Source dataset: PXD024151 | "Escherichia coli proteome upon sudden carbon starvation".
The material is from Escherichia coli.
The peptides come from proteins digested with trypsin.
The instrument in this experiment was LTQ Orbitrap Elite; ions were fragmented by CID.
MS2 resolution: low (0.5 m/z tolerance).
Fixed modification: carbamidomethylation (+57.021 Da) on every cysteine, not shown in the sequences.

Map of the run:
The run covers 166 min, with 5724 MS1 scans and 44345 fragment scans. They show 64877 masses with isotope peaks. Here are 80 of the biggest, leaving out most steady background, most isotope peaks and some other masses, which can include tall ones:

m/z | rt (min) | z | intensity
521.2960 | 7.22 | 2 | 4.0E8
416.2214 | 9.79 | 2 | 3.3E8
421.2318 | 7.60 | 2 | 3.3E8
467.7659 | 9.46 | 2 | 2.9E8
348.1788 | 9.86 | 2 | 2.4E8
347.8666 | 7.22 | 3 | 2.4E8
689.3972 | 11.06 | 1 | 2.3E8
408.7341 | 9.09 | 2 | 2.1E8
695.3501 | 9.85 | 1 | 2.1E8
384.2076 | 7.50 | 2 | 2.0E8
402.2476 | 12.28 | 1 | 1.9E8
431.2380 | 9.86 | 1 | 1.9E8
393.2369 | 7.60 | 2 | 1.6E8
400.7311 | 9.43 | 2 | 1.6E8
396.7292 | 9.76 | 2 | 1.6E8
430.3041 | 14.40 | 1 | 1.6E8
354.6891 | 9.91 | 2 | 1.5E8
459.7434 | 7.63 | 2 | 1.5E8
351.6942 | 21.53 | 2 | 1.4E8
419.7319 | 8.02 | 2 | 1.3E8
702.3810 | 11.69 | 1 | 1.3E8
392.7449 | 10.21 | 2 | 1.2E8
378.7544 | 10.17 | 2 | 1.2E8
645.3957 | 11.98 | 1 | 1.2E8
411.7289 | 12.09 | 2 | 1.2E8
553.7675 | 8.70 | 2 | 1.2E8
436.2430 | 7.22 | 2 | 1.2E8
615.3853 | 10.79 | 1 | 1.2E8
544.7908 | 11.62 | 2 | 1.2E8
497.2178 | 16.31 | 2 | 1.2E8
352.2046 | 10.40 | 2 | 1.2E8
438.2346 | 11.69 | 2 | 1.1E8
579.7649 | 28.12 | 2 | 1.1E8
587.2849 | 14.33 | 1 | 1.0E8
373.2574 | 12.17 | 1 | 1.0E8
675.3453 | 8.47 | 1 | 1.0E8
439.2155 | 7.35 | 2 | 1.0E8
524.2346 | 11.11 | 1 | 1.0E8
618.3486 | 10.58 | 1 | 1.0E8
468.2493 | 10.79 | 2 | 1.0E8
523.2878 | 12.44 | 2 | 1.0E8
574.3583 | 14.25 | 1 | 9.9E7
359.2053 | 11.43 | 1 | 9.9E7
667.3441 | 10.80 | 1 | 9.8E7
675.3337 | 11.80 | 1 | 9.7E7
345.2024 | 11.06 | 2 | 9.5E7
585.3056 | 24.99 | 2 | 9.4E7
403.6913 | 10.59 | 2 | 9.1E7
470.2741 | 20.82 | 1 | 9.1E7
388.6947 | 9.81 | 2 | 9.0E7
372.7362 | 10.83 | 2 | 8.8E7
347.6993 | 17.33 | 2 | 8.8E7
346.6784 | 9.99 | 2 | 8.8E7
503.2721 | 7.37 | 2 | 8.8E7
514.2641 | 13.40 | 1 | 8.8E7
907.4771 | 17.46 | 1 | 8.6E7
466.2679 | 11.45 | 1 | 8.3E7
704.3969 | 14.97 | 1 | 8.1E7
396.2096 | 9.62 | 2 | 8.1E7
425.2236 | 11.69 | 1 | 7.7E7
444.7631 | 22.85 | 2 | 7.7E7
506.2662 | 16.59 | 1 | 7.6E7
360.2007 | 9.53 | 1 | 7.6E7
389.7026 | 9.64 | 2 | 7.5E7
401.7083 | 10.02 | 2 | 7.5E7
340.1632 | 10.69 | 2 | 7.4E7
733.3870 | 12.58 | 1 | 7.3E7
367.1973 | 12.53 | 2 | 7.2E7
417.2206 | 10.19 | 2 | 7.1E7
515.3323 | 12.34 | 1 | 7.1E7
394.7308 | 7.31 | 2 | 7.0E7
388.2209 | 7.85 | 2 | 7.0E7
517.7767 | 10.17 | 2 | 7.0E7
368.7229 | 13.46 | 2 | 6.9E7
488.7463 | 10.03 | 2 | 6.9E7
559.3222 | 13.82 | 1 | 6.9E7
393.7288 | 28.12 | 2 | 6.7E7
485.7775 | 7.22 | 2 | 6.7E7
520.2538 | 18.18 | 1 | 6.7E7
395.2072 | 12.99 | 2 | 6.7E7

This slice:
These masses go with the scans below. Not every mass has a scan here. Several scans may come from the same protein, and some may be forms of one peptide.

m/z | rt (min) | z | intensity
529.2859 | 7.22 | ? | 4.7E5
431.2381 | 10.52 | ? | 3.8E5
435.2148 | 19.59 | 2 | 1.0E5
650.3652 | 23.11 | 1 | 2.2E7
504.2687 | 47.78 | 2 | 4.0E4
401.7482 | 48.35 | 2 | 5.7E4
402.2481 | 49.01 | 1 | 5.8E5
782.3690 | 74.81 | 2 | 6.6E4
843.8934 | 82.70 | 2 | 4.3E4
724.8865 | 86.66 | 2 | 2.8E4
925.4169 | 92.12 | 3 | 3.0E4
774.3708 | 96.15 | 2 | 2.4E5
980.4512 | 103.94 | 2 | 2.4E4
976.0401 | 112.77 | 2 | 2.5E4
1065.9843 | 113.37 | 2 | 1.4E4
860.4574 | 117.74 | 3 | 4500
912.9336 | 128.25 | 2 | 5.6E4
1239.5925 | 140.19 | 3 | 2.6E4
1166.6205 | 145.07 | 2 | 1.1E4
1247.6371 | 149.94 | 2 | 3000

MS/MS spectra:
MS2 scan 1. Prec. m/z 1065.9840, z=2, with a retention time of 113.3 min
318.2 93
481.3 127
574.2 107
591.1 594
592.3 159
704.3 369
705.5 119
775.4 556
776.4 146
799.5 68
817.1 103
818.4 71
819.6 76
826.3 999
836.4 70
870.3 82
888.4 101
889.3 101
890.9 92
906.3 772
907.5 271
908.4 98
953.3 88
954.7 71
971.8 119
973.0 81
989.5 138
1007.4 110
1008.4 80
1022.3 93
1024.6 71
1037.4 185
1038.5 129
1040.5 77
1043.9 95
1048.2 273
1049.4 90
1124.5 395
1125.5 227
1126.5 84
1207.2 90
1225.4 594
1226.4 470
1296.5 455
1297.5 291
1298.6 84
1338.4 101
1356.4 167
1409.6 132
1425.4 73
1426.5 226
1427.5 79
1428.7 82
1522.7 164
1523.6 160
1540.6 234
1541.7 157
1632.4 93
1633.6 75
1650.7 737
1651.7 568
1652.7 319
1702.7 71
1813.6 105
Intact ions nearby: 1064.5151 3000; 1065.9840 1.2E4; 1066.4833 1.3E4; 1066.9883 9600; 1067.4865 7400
Ranked matches: {"TSYEPQEATSMMALCINGK": "99%"}
From: Protease HtpX (htpX, P23894)
Matched peaks:
318.2 → y3
481.3 → b4
574.2 → y5-NH3
591.1 → y5
592.3 → y5 iso1
704.3 → y6
775.4 → y7
776.4 → y7 iso1
818.4 → b7-NH3
826.3 → y15²⁺
888.4 → y8-H2O or b8-H2O
906.3 → b8 or y8
971.8 → y17²⁺
1007.4 → b9
1008.4 → b9 iso1
1037.4 → y9
1038.5 → y9 iso1
1124.5 → y10
1125.5 → y10 iso1
1225.4 → b11 or y11
1296.5 → y12
1297.5 → y12 iso1
1338.4 → b12-H2O
1356.4 → b12
1425.4 → y13
1427.5 → b13
1428.7 → b13 iso1
1540.6 → b14
1541.7 → b14 iso1
1650.7 → y15
1651.7 → y15 iso1
1813.6 → b16

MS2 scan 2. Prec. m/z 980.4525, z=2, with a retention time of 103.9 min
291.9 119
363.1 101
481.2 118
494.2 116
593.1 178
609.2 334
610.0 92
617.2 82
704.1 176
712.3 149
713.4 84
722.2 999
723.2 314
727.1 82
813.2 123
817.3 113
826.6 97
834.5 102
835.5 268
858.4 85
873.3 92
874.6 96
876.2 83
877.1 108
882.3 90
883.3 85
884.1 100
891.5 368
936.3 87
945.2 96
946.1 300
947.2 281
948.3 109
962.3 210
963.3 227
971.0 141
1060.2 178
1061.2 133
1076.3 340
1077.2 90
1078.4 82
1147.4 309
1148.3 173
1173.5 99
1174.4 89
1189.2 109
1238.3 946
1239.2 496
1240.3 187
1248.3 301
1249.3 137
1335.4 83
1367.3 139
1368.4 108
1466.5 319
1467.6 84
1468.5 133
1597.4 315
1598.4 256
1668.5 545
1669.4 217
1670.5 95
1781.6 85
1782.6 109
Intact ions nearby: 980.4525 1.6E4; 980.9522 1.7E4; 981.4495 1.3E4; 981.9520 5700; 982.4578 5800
Ranked matches: {"LKTSYEPQEATSMMALC": "99%"}
From: Protease HtpX (htpX, P23894)
Matched peaks:
291.9 → y2
363.1 → y3
593.1 → b5
704.1 → b6-H2O
722.2 → b6
723.2 → b6 iso1
813.2 → y7
884.1 → y8
891.5 → b16²⁺
1076.3 → b9
1077.2 → b9 iso1
1147.4 → b10
1148.3 → b10 iso1
1238.3 → y11
1239.2 → y11 iso1
1248.3 → b11
1249.3 → b11 iso1
1335.4 → b12
1367.3 → y12
1368.4 → y12 iso1
1466.5 → b13
1467.6 → b13 iso1
1597.4 → b14
1598.4 → b14 iso1
1668.5 → b15
1669.4 → b15 iso1
1781.6 → b16
1782.6 → b16 iso1

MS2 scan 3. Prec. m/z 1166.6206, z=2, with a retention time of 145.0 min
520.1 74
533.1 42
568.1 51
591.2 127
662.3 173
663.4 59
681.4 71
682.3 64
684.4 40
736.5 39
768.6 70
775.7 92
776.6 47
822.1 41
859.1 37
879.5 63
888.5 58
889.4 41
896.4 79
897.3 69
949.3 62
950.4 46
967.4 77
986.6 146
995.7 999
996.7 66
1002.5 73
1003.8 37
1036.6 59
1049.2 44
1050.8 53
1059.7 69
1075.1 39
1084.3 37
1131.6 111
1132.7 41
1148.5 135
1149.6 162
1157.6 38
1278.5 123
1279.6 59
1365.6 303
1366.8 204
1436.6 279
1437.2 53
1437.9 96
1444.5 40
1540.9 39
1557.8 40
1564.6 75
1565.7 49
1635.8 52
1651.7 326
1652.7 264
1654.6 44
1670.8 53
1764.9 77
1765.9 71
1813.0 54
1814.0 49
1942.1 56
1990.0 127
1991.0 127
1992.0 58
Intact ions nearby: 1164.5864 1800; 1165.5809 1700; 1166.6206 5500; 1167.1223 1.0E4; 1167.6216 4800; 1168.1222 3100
Ranked matches: {"TLQPQLSQASFENLLAAEMLK": "99%"}
From: tRNA 2-selenouridine synthase (selU, P33667)
Matched peaks:
520.1 → y4
568.1 → b5
591.2 → y5
662.3 → y6
681.4 → b6
775.7 → y7
776.6 → y7 iso1
879.5 → b8-NH3
888.5 → y8
889.4 → y8 iso1
896.4 → b8
949.3 → b9-H2O
967.4 → b9
986.6 → y18-H2O²⁺
995.7 → y18²⁺
1002.5 → y9
1036.6 → b10-H2O
1059.7 → y19²⁺
1131.6 → y10
1132.7 → y10 iso1
1157.6 → precursor-H2O²⁺
1278.5 → y11
1279.6 → y11 iso1
1365.6 → y12
1436.6 → y13
1444.5 → b13
1540.9 → b14-NH3
1557.8 → b14
1564.6 → y14
1565.7 → y14 iso1
1651.7 → y15
1670.8 → b15
1764.9 → y16
1765.9 → y16 iso1
1813.0 → b17
1814.0 → b17 iso1
1990.0 → y18
1991.0 → y18 iso1

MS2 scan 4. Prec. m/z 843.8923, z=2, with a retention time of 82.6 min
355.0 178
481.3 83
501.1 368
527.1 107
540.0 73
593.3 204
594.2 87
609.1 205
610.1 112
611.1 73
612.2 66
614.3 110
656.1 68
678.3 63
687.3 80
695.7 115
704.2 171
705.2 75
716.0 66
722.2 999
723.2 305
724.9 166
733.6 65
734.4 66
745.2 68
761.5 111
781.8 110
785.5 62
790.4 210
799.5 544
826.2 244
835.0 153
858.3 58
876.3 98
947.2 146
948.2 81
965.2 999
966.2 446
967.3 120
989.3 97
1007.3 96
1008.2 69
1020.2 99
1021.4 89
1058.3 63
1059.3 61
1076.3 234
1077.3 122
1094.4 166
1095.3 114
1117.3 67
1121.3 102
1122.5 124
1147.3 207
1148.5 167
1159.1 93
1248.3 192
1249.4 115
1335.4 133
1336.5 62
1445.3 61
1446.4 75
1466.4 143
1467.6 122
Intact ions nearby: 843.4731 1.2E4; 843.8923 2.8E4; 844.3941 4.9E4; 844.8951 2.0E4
Compared with scan 2, the neutral mass is about 273.12 Da lighter. The peaks in common include scan 2's b6, b9, b10, b12 and b13. Moved by the same mass: that scan's y7 to 540.0 (y5 here), y8 to 611.1 (y6 here), y11 to 965.2 (y9 here).
Ranked matches: {"LKTSYEPQEATSMMA": "99%"}
From: Protease HtpX (htpX, P23894)
Matched peaks:
540.0 → y5
611.1 → y6
704.2 → b6-H2O
722.2 → b6
723.2 → b6 iso1
733.6 → b13²⁺
799.5 → b14²⁺
835.0 → precursor-H2O²⁺
947.2 → b8
965.2 → y9
966.2 → y9 iso1
1058.3 → b9-H2O
1076.3 → b9
1147.3 → b10
1148.5 → b10 iso1
1335.4 → b12
1336.5 → b12 iso1
1445.3 → y13
1466.4 → b13
1467.6 → b13 iso1

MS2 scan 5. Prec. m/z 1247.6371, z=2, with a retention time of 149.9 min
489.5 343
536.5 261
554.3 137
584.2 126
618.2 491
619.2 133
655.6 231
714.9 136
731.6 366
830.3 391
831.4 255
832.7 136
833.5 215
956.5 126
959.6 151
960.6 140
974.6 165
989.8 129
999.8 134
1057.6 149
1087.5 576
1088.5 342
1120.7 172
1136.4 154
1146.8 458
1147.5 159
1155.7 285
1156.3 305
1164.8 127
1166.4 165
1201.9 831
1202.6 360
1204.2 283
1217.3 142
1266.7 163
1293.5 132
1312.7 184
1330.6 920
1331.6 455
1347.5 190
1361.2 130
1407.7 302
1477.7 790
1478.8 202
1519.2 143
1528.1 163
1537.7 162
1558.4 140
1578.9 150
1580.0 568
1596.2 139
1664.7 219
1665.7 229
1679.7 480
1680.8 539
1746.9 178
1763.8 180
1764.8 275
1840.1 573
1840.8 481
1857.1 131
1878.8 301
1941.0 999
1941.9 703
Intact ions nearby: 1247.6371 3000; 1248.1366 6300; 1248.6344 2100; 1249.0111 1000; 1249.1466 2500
Ranked matches: {"ALAGAGLTCTTFENGAEVLEALASK": "99%"}
From: DNA-binding transcriptional regulator NtrC (glnG, P0AFB9)
Matched peaks:
489.5 → y5
536.5 → b7-H2O
554.3 → b7
618.2 → y6
619.2 → y6 iso1
655.6 → b8
731.6 → y7
830.3 → y8
831.4 → y8 iso1
959.6 → y9
1087.5 → y11
1088.5 → y11 iso1
1155.7 → y23²⁺
1164.8 → b12
1201.9 → y12
1293.5 → b13
1312.7 → y13-H2O
1330.6 → y13
1331.6 → y13 iso1
1407.7 → b14
1477.7 → y14
1478.8 → y14 iso1
1578.9 → y15
1664.7 → b17
1665.7 → b17 iso1
1679.7 → y16
1680.8 → y16 iso1
1746.9 → b18-NH3
1763.8 → b18
1840.1 → y17
1941.0 → y18
1941.9 → y18 iso1

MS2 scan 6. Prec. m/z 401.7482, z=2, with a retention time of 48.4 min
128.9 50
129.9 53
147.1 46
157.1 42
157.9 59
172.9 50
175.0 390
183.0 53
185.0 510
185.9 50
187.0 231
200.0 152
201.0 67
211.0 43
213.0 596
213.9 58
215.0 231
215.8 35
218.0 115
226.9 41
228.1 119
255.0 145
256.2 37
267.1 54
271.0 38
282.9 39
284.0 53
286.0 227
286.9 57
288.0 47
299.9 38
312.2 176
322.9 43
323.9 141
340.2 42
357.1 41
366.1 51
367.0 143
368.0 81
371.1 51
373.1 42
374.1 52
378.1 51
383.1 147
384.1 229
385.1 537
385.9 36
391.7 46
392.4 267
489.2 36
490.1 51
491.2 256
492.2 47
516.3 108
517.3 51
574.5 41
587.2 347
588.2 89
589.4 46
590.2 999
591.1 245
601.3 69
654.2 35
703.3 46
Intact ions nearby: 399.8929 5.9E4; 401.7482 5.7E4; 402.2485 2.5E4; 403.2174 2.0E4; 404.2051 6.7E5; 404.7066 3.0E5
Ranked matches: {"VLVICAK": "99%"}
From: RNA polymerase-associated protein RapA (rapA, P60241)
Matched peaks:
147.1 → y1
185.0 → a2
200.0 → y2-H2O
213.0 → b2
218.0 → y2
312.2 → b3
378.1 → y3
491.2 → y4
492.2 → y4 iso1
590.2 → y5
591.1 → y5 iso1
703.3 → y6

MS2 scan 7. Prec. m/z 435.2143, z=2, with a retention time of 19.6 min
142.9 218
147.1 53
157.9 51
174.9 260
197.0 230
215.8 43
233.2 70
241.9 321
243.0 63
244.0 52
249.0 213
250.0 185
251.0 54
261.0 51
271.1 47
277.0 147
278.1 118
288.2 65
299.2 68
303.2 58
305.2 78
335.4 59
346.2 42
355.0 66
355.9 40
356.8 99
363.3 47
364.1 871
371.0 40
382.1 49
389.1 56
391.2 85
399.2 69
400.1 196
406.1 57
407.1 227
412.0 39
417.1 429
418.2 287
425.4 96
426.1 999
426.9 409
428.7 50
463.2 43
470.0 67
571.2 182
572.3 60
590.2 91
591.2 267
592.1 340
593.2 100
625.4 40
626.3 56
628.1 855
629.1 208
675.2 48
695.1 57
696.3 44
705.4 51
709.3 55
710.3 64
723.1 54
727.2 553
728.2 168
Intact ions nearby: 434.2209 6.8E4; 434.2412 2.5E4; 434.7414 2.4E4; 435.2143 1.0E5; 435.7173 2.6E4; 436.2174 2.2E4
Ranked matches: {"AAVGTCYK": "98%"}
From: tRNA 2-selenouridine synthase (selU, P33667)
Matched peaks:
142.9 → b2
147.1 → y1
241.9 → b3
277.0 → y4-H2O²⁺
364.1 → y6²⁺
382.1 → b5-H2O
400.1 → b5
426.1 → precursor-H2O²⁺
470.0 → y3
571.2 → y4
572.3 → y4 iso1
628.1 → y5
629.1 → y5 iso1
727.2 → y6
728.2 → y6 iso1

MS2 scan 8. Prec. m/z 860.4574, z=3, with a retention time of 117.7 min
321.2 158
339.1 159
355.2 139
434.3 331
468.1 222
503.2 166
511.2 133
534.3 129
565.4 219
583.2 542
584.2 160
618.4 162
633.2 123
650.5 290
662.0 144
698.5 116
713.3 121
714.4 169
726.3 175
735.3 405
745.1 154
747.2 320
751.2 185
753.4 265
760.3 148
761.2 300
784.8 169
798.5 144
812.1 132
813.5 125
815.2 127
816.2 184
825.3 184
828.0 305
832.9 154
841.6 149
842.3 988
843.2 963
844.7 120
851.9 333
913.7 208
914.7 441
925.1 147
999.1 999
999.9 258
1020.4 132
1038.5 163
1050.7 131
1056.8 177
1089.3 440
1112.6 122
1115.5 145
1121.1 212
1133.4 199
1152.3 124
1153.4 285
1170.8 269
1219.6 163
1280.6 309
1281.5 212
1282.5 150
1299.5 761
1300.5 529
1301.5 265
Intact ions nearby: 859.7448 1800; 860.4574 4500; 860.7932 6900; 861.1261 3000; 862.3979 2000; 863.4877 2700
Ranked matches: {"[-17.0265]-QKVEDGLGDLNKPLSNQNLVTWK": "99%"}
From: Uncharacterized protein YadE (yadE, P31666)
Matched peaks:
339.1 → b3
434.3 → y3
468.1 → b4
583.2 → b5
584.2 → b5 iso1
650.5 → y11²⁺
714.4 → y12²⁺
735.3 → b7-H2O
753.4 → b7
760.3 → y6
828.0 → y14²⁺
999.1 → y18²⁺
1020.4 → b10-H2O
1038.5 → b10
1056.8 → y19²⁺
1089.3 → y9
1121.1 → y20²⁺
1170.8 → y21²⁺
1280.6 → b12
1281.5 → b12 iso1
1299.5 → y11
1300.5 → y11 iso1

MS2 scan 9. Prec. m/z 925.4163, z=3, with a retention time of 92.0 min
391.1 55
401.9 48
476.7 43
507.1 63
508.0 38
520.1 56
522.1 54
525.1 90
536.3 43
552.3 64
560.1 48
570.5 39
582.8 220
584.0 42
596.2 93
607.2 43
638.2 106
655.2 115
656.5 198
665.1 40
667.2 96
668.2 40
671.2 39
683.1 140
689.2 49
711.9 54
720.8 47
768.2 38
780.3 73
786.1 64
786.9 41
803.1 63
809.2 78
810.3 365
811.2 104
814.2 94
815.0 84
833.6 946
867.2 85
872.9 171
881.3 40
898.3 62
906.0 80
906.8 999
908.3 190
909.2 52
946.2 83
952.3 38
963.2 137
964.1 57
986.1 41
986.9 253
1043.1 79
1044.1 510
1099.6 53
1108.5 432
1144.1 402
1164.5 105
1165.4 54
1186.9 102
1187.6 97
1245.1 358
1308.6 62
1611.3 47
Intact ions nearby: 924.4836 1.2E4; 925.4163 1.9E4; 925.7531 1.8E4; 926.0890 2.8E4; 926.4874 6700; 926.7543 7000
Ranked matches: {"SAQDSAENCPSGMQFPDTAIAHANVR": "99%"}
From: Protein YjdN (yjdN, P16681)
Matched peaks:
401.9 → b4
476.7 → y9²⁺
560.1 → b6
582.8 → y11²⁺
596.2 → y5
656.5 → y12²⁺
667.2 → y6
671.2 → b7-H2O
689.2 → b7
780.3 → y7
803.1 → b8
814.2 → y15²⁺
872.9 → y24³⁺
906.8 → y17²⁺
946.2 → b9-NH3
952.3 → y9
963.2 → b9
964.1 → b9 iso1
986.9 → y18²⁺
1108.5 → y20²⁺
1164.5 → y11
1165.4 → y11 iso1
1186.9 → y22²⁺
1308.6 → y24²⁺

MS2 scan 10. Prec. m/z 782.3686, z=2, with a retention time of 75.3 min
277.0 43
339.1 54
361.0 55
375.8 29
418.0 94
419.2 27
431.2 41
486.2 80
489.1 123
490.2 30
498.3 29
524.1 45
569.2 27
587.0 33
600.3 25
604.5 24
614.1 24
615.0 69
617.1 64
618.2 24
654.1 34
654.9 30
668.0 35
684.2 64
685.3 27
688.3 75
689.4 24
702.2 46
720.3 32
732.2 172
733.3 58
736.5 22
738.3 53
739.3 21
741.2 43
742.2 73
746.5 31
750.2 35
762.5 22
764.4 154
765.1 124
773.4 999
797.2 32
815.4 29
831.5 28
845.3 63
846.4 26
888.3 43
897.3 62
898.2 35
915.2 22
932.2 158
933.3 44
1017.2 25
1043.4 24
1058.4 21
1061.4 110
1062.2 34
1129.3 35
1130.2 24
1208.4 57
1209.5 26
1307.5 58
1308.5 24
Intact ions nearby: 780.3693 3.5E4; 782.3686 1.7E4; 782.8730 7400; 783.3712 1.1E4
Ranked matches: {"QQVM[+15.9949]ESLDQAGWR": "99%"}
From: RNA polymerase-associated protein RapA (rapA, P60241)
Matched peaks:
339.1 → b3-NH3
361.0 → y2
418.0 → y3
419.2 → y3 iso1
486.2 → b4-NH3
489.1 → y4
490.2 → y4 iso1
614.1 → b5-H2O
615.0 → b5-NH3
617.1 → y5
618.2 → y5 iso1
702.2 → b6-NH3
732.2 → y6
733.3 → y6 iso1
773.4 → precursor-H2O²⁺
845.3 → y7
846.4 → y7 iso1
932.2 → y8
933.3 → y8 iso1
1043.4 → y9-H2O
1061.4 → y9
1062.2 → y9 iso1
1129.3 → b10-NH3
1130.2 → b10-NH3 iso1
1208.4 → y10
1209.5 → y10 iso1
1307.5 → y11
1308.5 → y11 iso1

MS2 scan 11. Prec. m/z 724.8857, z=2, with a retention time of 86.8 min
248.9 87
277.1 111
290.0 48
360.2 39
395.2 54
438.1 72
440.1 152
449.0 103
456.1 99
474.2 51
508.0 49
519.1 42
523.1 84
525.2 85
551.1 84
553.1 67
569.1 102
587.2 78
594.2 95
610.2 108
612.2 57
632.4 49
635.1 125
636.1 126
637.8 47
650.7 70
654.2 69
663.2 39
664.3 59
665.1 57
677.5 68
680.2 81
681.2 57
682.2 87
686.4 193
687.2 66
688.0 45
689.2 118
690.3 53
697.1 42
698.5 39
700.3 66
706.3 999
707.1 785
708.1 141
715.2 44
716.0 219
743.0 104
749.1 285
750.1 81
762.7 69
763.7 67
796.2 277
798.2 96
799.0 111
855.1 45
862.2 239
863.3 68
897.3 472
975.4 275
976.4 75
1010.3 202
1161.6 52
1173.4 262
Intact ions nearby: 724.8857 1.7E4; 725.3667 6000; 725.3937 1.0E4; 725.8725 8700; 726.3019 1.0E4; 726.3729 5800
Ranked matches: {"SSISVLINGESGTGK": "99%"}
From: DNA-binding transcriptional regulator NtrC (glnG, P0AFB9)
Matched peaks:
449.0 → y5
456.1 → b5-H2O
474.2 → b5
587.2 → b6
635.1 → y7
637.8 → y13²⁺
682.2 → b7-H2O
700.3 → b7
716.0 → precursor-H2O²⁺
749.1 → y8
750.1 → y8 iso1
862.2 → y9
863.3 → y9 iso1
975.4 → y10
976.4 → y10 iso1

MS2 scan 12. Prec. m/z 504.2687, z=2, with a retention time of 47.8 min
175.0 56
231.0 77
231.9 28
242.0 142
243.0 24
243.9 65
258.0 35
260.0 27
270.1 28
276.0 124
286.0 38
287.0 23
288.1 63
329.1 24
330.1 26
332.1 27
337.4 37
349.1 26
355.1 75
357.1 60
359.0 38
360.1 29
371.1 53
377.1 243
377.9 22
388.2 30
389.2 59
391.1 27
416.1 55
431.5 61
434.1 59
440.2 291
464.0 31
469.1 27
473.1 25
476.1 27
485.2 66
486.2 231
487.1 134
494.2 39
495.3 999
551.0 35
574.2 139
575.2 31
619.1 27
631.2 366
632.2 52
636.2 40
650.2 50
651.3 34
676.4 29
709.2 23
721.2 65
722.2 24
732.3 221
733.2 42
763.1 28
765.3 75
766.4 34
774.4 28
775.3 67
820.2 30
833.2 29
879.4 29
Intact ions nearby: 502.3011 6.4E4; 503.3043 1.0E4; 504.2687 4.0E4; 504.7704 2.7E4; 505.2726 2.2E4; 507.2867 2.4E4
Ranked matches: {"GAFTGANTIR": "99%"}
From: DNA-binding transcriptional regulator NtrC (glnG, P0AFB9)
Matched peaks:
175.0 → y1
258.0 → b3-H2O
270.1 → y2-H2O
276.0 → b3
288.1 → y2
349.1 → a4
359.0 → b4-H2O
377.1 → b4
377.9 → b4 iso1
389.2 → y3
416.1 → b5-H2O
434.1 → b5
440.2 → y8²⁺
485.2 → y4-H2O
486.2 → y4-NH3
495.3 → precursor-H2O²⁺
574.2 → y5
575.2 → y5 iso1
619.1 → b7
631.2 → y6
632.2 → y6 iso1
732.3 → y7
733.2 → y7 iso1
833.2 → b9
879.4 → y8

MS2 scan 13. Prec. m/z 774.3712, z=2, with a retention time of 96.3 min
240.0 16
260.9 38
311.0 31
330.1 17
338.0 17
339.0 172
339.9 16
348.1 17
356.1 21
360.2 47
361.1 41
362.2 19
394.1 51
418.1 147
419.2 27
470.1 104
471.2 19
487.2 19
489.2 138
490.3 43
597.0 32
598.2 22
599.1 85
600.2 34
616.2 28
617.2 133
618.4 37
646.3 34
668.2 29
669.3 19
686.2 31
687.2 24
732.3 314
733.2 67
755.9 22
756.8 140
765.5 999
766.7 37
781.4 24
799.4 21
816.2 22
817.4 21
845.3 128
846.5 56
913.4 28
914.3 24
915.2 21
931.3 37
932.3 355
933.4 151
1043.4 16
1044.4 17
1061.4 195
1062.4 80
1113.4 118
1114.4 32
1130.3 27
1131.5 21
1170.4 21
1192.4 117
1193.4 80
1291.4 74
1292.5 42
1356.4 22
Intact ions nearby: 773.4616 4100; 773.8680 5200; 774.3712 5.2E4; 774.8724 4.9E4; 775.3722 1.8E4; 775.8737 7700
Against scan 10, the neutral mass is about 15.99 Da lighter. The peaks in common include scan 10's y2, y3, y4, y5, y6, y7, y8 and y9. Moved by the same mass: scan 10's y10 to 1192.4, y11 to 1291.4.
Ranked matches: {"QQVMESLDQAGWR": "99%"}
From: RNA polymerase-associated protein RapA (rapA, P60241)
Matched peaks:
240.0 → b2-NH3
338.0 → b3-H2O
339.0 → b3-NH3
356.1 → b3
361.1 → y2
418.1 → y3
419.2 → y3 iso1
470.1 → b4-NH3
487.2 → b4
489.2 → y4
490.3 → y4 iso1
599.1 → b5-NH3
616.2 → b5
617.2 → y5
618.4 → y5 iso1
646.3 → y11²⁺
686.2 → b6-NH3
732.3 → y6
733.2 → y6 iso1
765.5 → precursor-H2O²⁺
816.2 → b7
845.3 → y7
846.5 → y7 iso1
913.4 → b8-H2O
931.3 → b8
932.3 → y8
933.4 → y8 iso1
1043.4 → y9-H2O
1044.4 → y9-NH3
1061.4 → y9
1062.4 → y9 iso1
1113.4 → b10-NH3
1114.4 → b10-NH3 iso1
1130.3 → b10
1131.5 → b10 iso1
1170.4 → b11-NH3
1192.4 → y10
1193.4 → y10 iso1
1291.4 → y11
1292.5 → y11 iso1

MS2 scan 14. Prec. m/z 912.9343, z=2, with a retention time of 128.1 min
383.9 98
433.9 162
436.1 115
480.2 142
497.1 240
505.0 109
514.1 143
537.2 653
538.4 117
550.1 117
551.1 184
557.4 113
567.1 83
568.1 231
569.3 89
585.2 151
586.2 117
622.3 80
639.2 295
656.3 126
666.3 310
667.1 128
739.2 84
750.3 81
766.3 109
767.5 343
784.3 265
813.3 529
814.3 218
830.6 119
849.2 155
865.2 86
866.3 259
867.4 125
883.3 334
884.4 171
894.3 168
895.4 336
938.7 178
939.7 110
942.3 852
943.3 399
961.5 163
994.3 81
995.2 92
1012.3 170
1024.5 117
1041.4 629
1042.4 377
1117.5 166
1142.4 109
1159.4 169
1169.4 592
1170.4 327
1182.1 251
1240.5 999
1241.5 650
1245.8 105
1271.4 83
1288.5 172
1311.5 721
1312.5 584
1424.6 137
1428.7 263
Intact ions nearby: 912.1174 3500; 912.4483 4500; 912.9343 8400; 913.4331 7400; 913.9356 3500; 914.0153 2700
Ranked matches: {"N[+0.9840]GNNLAAQVEFETFNR": "60%", "NGN[+0.9840]NLAAQVEFETFNR": "25%", "NGNN[+0.9840]LAAQVEFETFNR": "15%"}
Same sequence; the site is what is uncertain.
From: RNA polymerase-associated protein RapA (rapA, P60241)
Matched peaks under the best match:
383.9 → b4-NH3
436.1 → y3
497.1 → b5-NH3
514.1 → b5
537.2 → y4
567.1 → b6-H2O
568.1 → b6-NH3
569.3 → b6-NH3 iso1
585.2 → b6
639.2 → b7-NH3
656.3 → b7 or y11²⁺
666.3 → y5
667.1 → y5 iso1
766.3 → b8-H2O
784.3 → b8
813.3 → y6
814.3 → y6 iso1
865.2 → b9-H2O
866.3 → b9-NH3
867.4 → b9-NH3 iso1
883.3 → b9
884.4 → b9 iso1
942.3 → y7
943.3 → y7 iso1
994.3 → b10-H2O
1012.3 → b10
1041.4 → y8
1042.4 → y8 iso1
1142.4 → b11-NH3
1159.4 → b11
1169.4 → y9
1170.4 → y9 iso1
1240.5 → y10
1241.5 → y10 iso1
1271.4 → b12-NH3
1288.5 → b12
1311.5 → y11
1312.5 → y11 iso1
1424.6 → y12

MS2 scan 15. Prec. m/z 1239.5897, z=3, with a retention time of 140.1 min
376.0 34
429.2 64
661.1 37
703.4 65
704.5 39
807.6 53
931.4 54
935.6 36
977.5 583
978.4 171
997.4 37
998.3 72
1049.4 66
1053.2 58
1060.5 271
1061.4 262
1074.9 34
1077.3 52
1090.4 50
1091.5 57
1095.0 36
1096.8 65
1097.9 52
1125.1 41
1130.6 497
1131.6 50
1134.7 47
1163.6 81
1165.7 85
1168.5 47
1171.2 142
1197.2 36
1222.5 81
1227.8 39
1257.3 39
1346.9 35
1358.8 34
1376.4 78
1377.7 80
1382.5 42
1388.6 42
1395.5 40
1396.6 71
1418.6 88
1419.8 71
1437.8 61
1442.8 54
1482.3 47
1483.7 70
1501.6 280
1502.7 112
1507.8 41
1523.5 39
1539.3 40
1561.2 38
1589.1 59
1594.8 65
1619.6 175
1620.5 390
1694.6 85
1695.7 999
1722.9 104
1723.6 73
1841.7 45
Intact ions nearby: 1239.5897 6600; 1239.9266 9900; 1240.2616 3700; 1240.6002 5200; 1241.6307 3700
Ranked matches: {"DLVPDTDSYQEIFAQPHLIDEN[+0.9840]DPLFSDTQPR": "60%", "DLVPDTDSYQEIFAQ[+0.9840]PHLIDENDPLFSDTQPR": "15%"}
Same sequence; the site is what is uncertain.
From: Putative Lon protease homolog (ycbZ, P75867), if the peptide is right
Matched peaks under the best match:
703.4 → y6
704.5 → y6 iso1
998.3 → y17²⁺
1060.5 → y9
1130.6 → y29³⁺
1134.7 → b10
1163.6 → y30³⁺
1171.2 → y20²⁺
1227.8 → y21²⁺
1358.8 → b12-H2O
1377.7 → b24²⁺
1437.8 → y24²⁺
1507.8 → b26²⁺
1594.8 → b14
1695.7 → y29²⁺
1722.9 → b15
1723.6 → b30²⁺

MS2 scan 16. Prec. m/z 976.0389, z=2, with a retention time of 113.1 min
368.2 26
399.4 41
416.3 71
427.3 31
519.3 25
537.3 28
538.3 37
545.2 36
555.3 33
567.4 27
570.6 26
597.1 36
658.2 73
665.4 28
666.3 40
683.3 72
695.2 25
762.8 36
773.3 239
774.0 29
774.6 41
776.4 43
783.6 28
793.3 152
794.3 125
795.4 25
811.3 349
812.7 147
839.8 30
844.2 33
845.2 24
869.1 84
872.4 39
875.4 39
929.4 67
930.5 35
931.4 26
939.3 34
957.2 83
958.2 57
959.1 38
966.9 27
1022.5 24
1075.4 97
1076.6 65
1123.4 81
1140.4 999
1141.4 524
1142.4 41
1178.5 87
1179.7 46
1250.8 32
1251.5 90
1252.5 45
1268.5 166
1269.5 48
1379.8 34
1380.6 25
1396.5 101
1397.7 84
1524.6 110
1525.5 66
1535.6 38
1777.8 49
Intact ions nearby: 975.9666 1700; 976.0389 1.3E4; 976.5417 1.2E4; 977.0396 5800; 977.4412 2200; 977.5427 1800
Ranked matches: {"TLLVQQQPNGVDLEGLAR": "99%"}
From: tRNA 2-selenouridine synthase (selU, P33667)
Matched peaks:
537.3 → b5-H2O
538.3 → b5-NH3
545.2 → y5
570.6 → y11²⁺
658.2 → y6
665.4 → b6-H2O
666.3 → b6-NH3
683.3 → b6
762.8 → y14²⁺
773.3 → y7
793.3 → b7-H2O
811.3 → b7
812.7 → y15²⁺
869.1 → y16²⁺
872.4 → y8
929.4 → y9
930.5 → y9 iso1
966.9 → precursor-H2O²⁺
1022.5 → b9
1123.4 → y11-NH3
1140.4 → y11
1141.4 → y11 iso1
1178.5 → b11
1179.7 → b11 iso1
1251.5 → y12-NH3
1252.5 → y12-NH3 iso1
1268.5 → y12
1269.5 → y12 iso1
1396.5 → y13
1524.6 → y14
1525.5 → y14 iso1
1535.6 → b14

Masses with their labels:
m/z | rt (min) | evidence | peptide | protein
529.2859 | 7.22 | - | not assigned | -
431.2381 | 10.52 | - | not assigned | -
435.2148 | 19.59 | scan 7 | AAVGTCYK | selU
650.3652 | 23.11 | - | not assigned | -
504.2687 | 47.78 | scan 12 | GAFTGANTIR | glnG
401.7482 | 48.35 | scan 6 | VLVICAK | rapA
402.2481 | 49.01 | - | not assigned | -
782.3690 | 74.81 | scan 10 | QQVM[+15.9949]ESLDQAGWR | rapA
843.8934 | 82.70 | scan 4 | LKTSYEPQEATSMMA | htpX
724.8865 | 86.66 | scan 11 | SSISVLINGESGTGK | glnG
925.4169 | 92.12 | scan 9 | SAQDSAENCPSGMQFPDTAIAHANVR | yjdN
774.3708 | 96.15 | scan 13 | QQVMESLDQAGWR | rapA
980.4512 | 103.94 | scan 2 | LKTSYEPQEATSMMALC | htpX
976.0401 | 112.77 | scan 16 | TLLVQQQPNGVDLEGLAR | selU
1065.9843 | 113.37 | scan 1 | TSYEPQEATSMMALCINGK | htpX
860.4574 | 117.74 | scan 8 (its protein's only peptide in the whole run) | [-17.0265]-QKVEDGLGDLNKPLSNQNLVTWK | yadE (rests on one peptide)
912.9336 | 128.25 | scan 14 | N[+0.9840]GNNLAAQVEFETFNR (site uncertain) | rapA
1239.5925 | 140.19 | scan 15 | DLVPDTDSYQEIFAQPHLIDEN[+0.9840]DPLFSDTQPR (uncertain) | ycbZ, if the peptide is right
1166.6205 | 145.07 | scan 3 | TLQPQLSQASFENLLAAEMLK | selU
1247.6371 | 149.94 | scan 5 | ALAGAGLTCTTFENGAEVLEALASK | glnG

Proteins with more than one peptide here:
- Scans 1, 2 and 4: 3 peptides of Protease HtpX (htpX, P23894). These scans cover residues 245-265 of its 293 residues.
- Scans 3, 7 and 16: 3 peptides of tRNA 2-selenouridine synthase (selU, P33667). These scans cover residues 49-56, 156-173 and 182-202 of its 364 residues.
- Scans 5, 11 and 12: 3 peptides of DNA-binding transcriptional regulator NtrC (glnG, P0AFB9). These scans cover residues 22-46, 160-174 and 215-224 of its 469 residues.
- Scans 6, 10, 13 and 14: 3 peptides of RNA polymerase-associated protein RapA (rapA, P60241). These scans cover residues 506-512, 848-863 and 944-956 of its 968 residues.